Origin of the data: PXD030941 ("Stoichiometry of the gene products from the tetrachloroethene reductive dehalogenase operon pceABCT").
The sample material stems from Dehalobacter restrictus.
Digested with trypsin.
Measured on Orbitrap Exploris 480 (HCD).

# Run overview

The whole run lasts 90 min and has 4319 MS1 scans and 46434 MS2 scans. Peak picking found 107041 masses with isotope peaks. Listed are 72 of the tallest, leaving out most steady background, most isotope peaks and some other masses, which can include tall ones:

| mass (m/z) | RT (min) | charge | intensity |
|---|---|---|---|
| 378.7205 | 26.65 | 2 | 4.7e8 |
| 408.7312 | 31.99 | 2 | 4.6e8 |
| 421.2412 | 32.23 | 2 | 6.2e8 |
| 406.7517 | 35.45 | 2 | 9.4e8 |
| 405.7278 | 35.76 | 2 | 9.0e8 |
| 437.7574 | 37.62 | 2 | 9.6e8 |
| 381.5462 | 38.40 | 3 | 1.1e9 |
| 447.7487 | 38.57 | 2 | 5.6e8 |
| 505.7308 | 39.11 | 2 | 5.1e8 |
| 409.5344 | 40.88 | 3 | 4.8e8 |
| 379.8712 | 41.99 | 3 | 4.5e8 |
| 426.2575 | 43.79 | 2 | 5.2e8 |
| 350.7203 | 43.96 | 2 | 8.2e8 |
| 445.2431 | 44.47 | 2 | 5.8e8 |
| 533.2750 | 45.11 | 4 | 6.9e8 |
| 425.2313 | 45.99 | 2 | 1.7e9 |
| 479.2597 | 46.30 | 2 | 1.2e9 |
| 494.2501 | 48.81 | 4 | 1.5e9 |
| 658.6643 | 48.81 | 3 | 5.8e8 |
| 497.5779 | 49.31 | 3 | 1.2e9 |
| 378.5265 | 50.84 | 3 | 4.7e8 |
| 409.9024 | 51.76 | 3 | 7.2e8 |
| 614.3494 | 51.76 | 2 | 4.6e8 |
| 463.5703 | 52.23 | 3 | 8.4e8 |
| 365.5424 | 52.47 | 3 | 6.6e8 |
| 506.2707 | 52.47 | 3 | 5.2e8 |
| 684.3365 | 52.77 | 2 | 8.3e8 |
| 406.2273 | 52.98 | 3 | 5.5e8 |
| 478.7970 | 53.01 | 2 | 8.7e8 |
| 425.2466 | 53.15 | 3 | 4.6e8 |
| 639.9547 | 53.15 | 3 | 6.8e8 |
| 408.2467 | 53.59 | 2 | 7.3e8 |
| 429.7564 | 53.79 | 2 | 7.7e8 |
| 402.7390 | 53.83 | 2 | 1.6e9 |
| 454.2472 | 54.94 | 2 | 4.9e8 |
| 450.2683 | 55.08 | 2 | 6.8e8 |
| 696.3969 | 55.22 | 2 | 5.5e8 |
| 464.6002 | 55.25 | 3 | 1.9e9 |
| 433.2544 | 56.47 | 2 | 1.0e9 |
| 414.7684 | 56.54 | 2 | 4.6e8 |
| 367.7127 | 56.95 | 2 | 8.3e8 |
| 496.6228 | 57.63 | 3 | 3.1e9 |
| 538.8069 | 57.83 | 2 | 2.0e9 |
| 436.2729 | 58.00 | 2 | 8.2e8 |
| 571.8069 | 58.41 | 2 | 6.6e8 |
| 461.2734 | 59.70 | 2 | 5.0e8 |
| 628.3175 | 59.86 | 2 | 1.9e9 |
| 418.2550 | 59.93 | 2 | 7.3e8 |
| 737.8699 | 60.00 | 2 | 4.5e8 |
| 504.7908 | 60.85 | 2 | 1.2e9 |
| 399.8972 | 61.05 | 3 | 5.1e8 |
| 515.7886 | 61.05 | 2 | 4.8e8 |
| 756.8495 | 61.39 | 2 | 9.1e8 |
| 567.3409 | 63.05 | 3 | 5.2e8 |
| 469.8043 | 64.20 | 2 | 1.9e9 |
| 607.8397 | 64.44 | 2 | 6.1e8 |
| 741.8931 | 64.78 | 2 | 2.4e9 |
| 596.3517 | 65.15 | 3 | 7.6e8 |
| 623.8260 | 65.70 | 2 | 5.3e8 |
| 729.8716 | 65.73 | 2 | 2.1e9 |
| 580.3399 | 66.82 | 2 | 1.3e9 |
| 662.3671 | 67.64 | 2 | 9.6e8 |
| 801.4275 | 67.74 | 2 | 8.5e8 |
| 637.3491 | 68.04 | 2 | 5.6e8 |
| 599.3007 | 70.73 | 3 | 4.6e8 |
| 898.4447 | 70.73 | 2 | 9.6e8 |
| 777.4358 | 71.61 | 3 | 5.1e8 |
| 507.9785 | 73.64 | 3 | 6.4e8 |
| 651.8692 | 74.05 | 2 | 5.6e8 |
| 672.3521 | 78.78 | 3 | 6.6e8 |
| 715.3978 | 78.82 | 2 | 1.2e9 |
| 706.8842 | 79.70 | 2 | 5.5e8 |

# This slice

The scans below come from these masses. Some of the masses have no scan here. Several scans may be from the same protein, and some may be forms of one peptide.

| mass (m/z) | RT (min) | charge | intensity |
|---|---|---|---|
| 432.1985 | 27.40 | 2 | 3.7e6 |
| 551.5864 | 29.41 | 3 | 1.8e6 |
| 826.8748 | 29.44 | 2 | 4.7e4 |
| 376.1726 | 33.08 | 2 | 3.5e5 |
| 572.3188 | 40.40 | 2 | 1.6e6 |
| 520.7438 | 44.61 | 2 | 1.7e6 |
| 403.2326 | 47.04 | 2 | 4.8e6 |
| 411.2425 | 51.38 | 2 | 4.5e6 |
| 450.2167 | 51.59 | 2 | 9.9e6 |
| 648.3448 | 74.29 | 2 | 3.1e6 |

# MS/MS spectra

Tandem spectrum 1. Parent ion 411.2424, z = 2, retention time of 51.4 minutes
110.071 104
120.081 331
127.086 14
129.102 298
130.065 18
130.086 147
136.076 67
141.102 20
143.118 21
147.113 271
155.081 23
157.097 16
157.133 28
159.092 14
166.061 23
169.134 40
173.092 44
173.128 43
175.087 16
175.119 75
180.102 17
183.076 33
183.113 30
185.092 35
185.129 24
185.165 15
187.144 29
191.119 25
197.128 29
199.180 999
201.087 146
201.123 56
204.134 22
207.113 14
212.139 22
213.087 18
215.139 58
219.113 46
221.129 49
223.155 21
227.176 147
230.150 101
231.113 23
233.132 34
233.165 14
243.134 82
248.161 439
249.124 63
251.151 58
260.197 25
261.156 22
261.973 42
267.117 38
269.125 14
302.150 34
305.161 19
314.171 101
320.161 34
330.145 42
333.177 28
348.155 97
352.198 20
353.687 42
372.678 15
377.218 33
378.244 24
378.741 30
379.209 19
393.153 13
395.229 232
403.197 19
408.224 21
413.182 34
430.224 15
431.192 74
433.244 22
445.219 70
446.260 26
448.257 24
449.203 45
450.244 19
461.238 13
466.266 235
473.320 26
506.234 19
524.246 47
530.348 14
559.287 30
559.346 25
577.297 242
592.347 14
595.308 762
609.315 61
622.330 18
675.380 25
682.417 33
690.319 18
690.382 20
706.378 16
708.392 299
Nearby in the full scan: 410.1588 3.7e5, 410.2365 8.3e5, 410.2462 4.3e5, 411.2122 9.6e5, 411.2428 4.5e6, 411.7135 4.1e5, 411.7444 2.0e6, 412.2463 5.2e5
Proposed peptides:
1. LIEAFTK | 99%
Matched peaks: 120.081 [imm(F)], 129.102 [y1-H2O], 130.086 [y1-NH3], 147.113 [y1], 173.092 [internal EA-CO], 183.076 [internal EA-H2O], 191.119 [internal AF-CO], 199.180 [a2], 201.087 [internal EA], 215.139 [internal IE-CO], 219.113 [internal AF], 221.129 [internal FT-CO], 227.176 [b2], 230.150 [y2-H2O], 231.113 [internal FT-H2O], 243.134 [internal IE], 248.161 [y2], 249.124 [internal FT], 302.150 [internal AFT-H2O], 314.171 [internal IEA], 320.161 [internal AFT], 330.145 [internal EAF-H2O], 348.155 [internal EAF], 377.218 [y3-H2O], 395.229 [y3], 448.257 [y4-H2O], 449.203 [internal EAFT], 461.238 [internal IEAF], 466.266 [y4], 577.297 [y5-H2O], 595.308 [y5], 690.382 [y6-H2O], 708.392 [y6]

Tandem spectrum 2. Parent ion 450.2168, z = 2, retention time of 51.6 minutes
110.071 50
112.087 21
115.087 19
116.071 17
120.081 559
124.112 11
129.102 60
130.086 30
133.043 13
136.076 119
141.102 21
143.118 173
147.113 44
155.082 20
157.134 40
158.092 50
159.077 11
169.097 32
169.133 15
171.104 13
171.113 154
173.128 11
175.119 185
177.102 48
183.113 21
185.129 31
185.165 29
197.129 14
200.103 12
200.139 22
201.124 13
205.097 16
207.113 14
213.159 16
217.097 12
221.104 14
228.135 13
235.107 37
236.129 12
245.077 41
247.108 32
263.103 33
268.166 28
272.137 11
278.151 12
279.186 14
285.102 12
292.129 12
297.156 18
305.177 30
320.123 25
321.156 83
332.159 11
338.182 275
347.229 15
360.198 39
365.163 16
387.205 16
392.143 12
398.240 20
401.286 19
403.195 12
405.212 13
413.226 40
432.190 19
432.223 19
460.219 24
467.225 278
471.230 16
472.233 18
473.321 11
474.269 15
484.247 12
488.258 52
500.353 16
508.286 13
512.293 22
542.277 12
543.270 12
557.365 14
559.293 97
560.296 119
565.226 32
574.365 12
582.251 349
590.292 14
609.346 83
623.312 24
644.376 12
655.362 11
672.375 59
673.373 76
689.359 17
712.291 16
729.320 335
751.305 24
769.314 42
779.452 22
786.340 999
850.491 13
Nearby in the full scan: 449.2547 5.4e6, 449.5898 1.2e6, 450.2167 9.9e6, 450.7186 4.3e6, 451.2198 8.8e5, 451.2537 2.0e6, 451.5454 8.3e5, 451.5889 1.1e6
Proposed peptides:
1. LGFDEYR | 99%
Matched peaks: 112.087 [imm(R-NH3)], 120.081 [imm(F)], 136.076 [imm(Y)], 143.118 [a2], 158.092 [y1-NH3], 171.113 [b2], 175.119 [y1], 177.102 [internal GF-CO], 205.097 [internal GF], 235.107 [internal FD-CO], 245.077 [internal DE], 263.103 [internal FD], 320.123 [internal GFD], 321.156 [y2-NH3], 338.182 [y2], 365.163 [y5²⁺], 392.143 [internal FDE], 467.225 [y3], 565.226 [y4-NH3], 582.251 [y4], 712.291 [y5-NH3], 729.320 [y5], 769.314 [y6-NH3], 786.340 [y6]

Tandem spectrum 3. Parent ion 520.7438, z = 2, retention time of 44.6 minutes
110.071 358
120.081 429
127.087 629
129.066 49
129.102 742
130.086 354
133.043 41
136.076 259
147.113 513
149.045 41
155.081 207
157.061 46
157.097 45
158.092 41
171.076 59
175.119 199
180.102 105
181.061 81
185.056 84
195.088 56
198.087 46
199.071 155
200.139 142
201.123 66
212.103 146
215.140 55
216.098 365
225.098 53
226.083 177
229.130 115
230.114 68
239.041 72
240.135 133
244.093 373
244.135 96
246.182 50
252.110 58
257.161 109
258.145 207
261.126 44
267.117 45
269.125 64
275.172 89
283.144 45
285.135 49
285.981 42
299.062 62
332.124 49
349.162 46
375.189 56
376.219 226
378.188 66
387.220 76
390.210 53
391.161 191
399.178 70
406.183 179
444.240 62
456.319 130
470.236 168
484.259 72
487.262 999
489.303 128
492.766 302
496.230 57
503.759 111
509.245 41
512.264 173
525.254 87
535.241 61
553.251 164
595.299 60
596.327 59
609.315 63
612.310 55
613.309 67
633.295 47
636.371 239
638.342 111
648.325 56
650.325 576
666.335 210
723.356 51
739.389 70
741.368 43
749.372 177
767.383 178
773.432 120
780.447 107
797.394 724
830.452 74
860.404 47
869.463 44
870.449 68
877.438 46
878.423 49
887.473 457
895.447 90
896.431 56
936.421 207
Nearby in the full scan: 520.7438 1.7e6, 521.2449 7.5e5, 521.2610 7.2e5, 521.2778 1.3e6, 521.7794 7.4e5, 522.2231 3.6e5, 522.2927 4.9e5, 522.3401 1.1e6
Proposed peptides:
1. NEFYPNTR | 99%
Matched peaks: 120.081 [imm(F)], 136.076 [imm(Y)], 158.092 [y1-NH3], 175.119 [y1], 216.098 [a2], 226.083 [b2-H2O], 244.093 [b2], 244.135 [y4²⁺], 390.210 [y3], 391.161 [b3], 470.236 [y4-NH3], 487.262 [y4], 633.295 [y5-NH3], 650.325 [y5], 797.394 [y6]

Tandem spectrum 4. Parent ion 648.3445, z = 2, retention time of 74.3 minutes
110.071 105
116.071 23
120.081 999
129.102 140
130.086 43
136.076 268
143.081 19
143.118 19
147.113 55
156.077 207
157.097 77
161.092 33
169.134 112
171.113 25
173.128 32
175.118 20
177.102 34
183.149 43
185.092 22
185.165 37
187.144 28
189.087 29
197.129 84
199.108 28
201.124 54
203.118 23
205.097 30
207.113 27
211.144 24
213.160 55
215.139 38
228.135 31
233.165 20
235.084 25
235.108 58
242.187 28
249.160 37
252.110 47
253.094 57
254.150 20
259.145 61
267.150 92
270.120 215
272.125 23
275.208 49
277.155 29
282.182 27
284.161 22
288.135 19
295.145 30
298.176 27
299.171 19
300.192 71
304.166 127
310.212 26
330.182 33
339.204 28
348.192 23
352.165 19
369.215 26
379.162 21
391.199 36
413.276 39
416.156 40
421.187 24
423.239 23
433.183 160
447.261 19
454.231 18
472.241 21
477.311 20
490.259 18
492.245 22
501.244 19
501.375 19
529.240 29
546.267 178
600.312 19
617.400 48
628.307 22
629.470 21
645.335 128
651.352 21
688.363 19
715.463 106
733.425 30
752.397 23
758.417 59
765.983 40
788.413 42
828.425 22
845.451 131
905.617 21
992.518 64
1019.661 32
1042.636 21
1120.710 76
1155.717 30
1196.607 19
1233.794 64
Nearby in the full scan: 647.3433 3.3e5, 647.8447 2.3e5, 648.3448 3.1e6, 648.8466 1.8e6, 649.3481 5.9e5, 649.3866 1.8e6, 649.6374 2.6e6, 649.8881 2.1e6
Proposed peptides:
1. VGFFSLVLYNH | 99%
Matched peaks: 110.071 [imm(H)], 120.081 [imm(F)], 129.102 [a2], 136.076 [imm(Y)], 156.077 [y1], 157.097 [b2], 173.128 [internal SL-CO], 177.102 [internal GF-CO], 185.165 [internal LV-CO], 201.124 [internal SL], 205.097 [internal GF], 207.113 [internal FS-CO], 213.160 [internal LV], 235.108 [internal FS], 249.160 [internal LY-CO], 252.110 [y2-H2O], 253.094 [y2-NH3], 267.150 [internal FF-CO], 270.120 [y2], 277.155 [internal LY], 282.182 [internal SLV-H2O], 295.145 [internal FF], 300.192 [internal SLV], 304.166 [b3], 330.182 [internal FSL-H2O], 348.192 [internal FSL], 352.165 [internal GFF], 391.199 [internal LYN], 413.276 [internal SLVL], 416.156 [y3-NH3], 433.183 [y3], 447.261 [internal FSLV], 529.240 [y4-NH3], 546.267 [y4], 628.307 [y5-NH3], 645.335 [y5], 651.352 [b6], 758.417 [y6], 828.425 [y7-NH3], 845.451 [y7], 992.518 [y8], 1196.607 [y10]

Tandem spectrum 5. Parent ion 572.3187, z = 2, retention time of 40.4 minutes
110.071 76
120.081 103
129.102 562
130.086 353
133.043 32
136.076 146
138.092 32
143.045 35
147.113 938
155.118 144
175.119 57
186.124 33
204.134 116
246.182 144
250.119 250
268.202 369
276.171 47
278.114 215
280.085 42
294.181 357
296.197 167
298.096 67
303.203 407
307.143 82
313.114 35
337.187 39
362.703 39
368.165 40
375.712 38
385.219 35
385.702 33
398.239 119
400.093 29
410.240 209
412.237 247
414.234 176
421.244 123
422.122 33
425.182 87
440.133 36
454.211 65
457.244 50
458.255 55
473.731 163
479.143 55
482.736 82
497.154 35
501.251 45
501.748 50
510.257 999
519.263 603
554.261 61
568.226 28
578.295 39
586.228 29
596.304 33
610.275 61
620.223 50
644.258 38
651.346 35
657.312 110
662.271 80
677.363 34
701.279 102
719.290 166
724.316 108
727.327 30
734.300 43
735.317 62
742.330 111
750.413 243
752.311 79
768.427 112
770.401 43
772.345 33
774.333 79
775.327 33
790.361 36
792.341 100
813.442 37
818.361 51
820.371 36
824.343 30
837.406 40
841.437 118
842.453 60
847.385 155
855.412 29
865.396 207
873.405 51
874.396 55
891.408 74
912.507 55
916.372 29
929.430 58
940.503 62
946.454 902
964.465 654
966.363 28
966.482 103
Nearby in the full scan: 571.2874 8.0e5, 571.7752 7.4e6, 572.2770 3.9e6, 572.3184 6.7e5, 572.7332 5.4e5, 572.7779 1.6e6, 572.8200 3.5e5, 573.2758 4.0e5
Proposed peptides:
1. RC(cam)PATAIAVGK | 60%
2. none of these | 40%
Matched peaks: 129.102 [y1-H2O], 130.086 [y1-NH3], 133.043 [imm(C(cam))], 147.113 [y1], 186.124 [y2-H2O], 204.134 [y2], 303.203 [y3], 385.702 [b7²⁺], 657.312 [b6], 770.401 [b7], 813.442 [a8], 841.437 [b8], 912.507 [a9], 940.503 [b9]

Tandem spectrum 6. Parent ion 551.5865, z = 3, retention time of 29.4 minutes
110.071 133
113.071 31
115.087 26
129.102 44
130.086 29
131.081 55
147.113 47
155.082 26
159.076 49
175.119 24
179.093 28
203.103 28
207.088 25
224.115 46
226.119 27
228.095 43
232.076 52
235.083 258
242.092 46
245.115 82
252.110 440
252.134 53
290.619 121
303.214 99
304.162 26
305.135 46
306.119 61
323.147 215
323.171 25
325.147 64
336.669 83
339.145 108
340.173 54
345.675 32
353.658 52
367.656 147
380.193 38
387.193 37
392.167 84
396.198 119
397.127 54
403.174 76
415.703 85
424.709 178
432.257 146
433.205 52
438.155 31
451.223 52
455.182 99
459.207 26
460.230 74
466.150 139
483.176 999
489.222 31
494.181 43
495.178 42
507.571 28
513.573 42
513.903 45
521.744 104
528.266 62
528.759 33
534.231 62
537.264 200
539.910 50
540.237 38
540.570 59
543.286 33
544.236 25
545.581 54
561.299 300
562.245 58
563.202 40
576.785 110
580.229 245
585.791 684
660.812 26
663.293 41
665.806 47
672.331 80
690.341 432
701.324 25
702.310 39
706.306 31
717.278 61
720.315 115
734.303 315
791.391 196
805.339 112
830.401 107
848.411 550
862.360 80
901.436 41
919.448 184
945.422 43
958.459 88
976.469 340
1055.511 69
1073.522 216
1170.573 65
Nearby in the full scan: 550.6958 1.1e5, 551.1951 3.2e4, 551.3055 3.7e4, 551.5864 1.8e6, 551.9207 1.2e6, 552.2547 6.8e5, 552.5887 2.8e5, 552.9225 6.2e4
Proposed peptides:
1. NHAC(cam)PPGAGTEEERK | 99%
Matched peaks: 110.071 [imm(H)], 129.102 [y1-H2O], 130.086 [y1-NH3], 131.081 [internal GT-CO], 147.113 [y1], 155.082 [internal PG], 159.076 [internal GT], 224.115 [a2], 226.119 [internal PGA], 232.076 [internal AC(cam)], 235.083 [b2-NH3], 242.092 [b4²⁺], 252.110 [b2], 252.134 [internal PPG], 290.619 [b5²⁺], 303.214 [y2], 305.135 [b3-H2O], 306.119 [b3-NH3], 323.147 [b3], 323.171 [internal PPGA], 336.669 [y5-H2O²⁺], 339.145 [b6²⁺], 345.675 [y5²⁺], 367.656 [b7²⁺], 380.193 [internal PPGAG], 387.193 [y6-H2O²⁺], 396.198 [y6²⁺], 403.174 [b8²⁺], 415.703 [y7-H2O²⁺], 424.709 [y7²⁺], 432.257 [y3], 451.223 [y8-H2O²⁺], 455.182 [a4], 460.230 [y8²⁺], 466.150 [b4-NH3], 483.176 [b4], 513.573 [y14³⁺], 513.903 [y14³⁺ M+1], 537.264 [y10²⁺], 543.286 [y4-H2O], 544.236 [internal EEER], 545.581 [p-H2O³⁺], 561.299 [y4], 563.202 [b5-NH3], 576.785 [y11-H2O²⁺], 580.229 [b5], 585.791 [y11²⁺], 665.806 [y12²⁺], 672.331 [y5-H2O], 690.341 [y5], 701.324 [y13²⁺], 706.306 [a7], 717.278 [b7-NH3], 734.303 [b7], 791.391 [y6], 805.339 [b8], 830.401 [y7-H2O], 848.411 [y7], 862.360 [b9], 901.436 [y8-H2O], 919.448 [y8], 958.459 [y9-H2O], 976.469 [y9], 1055.511 [y10-H2O], 1073.522 [y10], 1170.573 [y11]

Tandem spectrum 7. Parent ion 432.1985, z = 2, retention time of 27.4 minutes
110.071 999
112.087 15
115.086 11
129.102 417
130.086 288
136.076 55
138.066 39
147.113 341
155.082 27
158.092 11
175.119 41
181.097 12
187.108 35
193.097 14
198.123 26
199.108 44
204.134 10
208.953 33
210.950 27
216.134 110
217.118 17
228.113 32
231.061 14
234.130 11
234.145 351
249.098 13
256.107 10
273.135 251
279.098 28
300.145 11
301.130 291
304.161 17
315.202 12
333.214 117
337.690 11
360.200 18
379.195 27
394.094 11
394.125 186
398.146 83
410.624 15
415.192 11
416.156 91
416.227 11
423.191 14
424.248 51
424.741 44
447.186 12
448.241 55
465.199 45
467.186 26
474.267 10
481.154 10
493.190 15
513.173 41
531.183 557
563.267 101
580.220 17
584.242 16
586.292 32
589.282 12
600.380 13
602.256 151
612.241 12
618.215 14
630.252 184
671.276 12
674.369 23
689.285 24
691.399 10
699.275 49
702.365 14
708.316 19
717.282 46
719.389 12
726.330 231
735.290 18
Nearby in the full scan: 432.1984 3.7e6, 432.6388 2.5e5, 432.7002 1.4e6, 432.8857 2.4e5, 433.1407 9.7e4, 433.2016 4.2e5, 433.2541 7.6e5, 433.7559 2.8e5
Proposed peptides:
1. HYDDVSK | 99%
Matched peaks: 110.071 [imm(H)], 129.102 [y1-H2O], 130.086 [y1-NH3], 136.076 [imm(Y)], 147.113 [y1], 187.108 [internal VS], 216.134 [y2-H2O], 217.118 [y2-NH3], 231.061 [internal DD], 234.145 [y2], 273.135 [a2], 279.098 [internal YD], 301.130 [b2], 315.202 [y3-H2O], 333.214 [y3], 394.125 [internal YDD], 398.146 [b3-H2O], 416.156 [b3], 423.191 [p-H2O²⁺], 448.241 [y4], 493.190 [internal YDDV], 513.173 [b4-H2O], 531.183 [b4], 563.267 [y5], 602.256 [a5], 612.241 [b5-H2O], 630.252 [b5], 689.285 [a6], 699.275 [b6-H2O], 708.316 [y6-H2O], 717.282 [b6], 726.330 [y6]

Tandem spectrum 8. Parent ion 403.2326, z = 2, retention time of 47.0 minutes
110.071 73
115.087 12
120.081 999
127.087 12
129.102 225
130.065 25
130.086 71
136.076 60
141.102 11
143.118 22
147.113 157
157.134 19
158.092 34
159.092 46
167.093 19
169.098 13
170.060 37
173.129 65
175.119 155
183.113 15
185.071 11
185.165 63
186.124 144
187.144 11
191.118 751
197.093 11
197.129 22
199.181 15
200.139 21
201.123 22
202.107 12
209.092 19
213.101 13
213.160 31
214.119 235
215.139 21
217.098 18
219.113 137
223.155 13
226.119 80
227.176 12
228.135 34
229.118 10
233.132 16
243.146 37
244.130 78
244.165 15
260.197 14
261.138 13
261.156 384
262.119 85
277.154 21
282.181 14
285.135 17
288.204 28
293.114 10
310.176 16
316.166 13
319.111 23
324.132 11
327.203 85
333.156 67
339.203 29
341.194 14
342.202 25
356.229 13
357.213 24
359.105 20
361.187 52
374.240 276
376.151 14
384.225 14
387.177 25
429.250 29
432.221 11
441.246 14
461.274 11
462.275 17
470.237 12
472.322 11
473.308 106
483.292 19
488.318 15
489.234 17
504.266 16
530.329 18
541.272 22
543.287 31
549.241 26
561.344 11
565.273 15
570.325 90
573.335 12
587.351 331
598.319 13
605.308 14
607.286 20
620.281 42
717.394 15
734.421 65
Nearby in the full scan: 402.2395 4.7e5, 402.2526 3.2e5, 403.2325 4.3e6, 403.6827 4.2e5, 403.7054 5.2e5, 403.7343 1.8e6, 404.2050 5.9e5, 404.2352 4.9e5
Proposed peptides:
1. AFNVINK | 99%
Matched peaks: 120.081 [imm(F)], 129.102 [y1-H2O], 130.086 [y1-NH3], 147.113 [y1], 185.165 [internal VI-CO], 186.124 [internal NV-CO], 191.118 [a2], 200.139 [internal IN-CO], 213.160 [internal VI], 214.119 [internal NV], 219.113 [b2], 228.135 [internal IN], 243.146 [y2-H2O], 244.130 [y2-NH3], 261.156 [y2], 262.119 [internal FN], 327.203 [internal NVI], 333.156 [b3], 356.229 [y3-H2O], 357.213 [y3-NH3], 361.187 [internal FNV], 374.240 [y3], 432.221 [b4], 441.246 [internal NVIN], 473.308 [y4], 570.325 [y5-NH3], 587.351 [y5], 717.394 [y6-NH3], 734.421 [y6]

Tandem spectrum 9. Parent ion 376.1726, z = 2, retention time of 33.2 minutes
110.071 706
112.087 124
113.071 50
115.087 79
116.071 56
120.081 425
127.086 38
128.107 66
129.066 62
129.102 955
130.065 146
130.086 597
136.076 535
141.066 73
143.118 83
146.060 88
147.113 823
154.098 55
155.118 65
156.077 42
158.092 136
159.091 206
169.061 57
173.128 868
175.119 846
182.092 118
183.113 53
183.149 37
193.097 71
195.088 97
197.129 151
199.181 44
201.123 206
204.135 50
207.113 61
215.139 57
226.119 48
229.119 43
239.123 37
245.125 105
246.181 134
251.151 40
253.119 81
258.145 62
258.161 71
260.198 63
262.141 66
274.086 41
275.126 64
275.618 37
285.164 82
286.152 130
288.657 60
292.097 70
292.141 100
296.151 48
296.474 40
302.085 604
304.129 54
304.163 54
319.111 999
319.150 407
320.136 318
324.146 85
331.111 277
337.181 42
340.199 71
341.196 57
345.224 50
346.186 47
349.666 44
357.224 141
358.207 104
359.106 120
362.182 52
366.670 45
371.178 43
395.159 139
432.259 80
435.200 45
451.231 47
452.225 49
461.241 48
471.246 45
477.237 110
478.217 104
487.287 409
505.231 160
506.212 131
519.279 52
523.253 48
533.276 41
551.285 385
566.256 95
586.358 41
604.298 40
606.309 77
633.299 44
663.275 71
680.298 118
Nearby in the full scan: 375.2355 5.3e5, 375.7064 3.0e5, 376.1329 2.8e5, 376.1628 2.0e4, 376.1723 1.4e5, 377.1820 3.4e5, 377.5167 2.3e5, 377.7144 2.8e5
Proposed peptides: unassigned

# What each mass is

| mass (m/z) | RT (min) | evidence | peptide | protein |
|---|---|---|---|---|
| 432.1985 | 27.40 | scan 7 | HYDDVSK | - |
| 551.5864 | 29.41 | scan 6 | NHAC(cam)PPGAGTEEERK | DUF2284 domain-containing protein (A0A857DFL1) |
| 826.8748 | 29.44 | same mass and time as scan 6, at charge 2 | NHAC(cam)PPGAGTEEERK | DUF2284 domain-containing protein (A0A857DFL1) |
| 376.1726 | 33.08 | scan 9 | unknown | - |
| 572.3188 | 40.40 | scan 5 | RC(cam)PATAIAVGK (uncertain) | 4Fe-4S ferredoxin (A0A857DJY7), if the peptide is right |
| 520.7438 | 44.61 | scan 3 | NEFYPNTR | 4Fe-4S ferredoxin (A0A857DJY7) |
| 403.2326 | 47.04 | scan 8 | AFNVINK | 4Fe-4S ferredoxin (A0A857DJY7) |
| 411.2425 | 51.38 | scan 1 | LIEAFTK | DUF2284 domain-containing protein (A0A857DFL1) |
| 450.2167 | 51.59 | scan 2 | LGFDEYR | DUF2284 domain-containing protein (A0A857DFL1) |
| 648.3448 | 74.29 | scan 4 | VGFFSLVLYNH | DUF2284 domain-containing protein (A0A857DFL1) |

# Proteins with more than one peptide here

- Scans 1, 2, 4 and 6: 4 peptides of DUF2284 domain-containing protein (GQ588_05120, A0A857DFL1). These scans cover residues 7-20, 48-62 and 166-176 of its 176 residues.
- Scans 3 and 8: 2 peptides of 4Fe-4S ferredoxin (GQ588_08590, A0A857DJY7). These scans cover residues 2-8 and 28-35 of its 140 residues. Scan 5 may belong here too.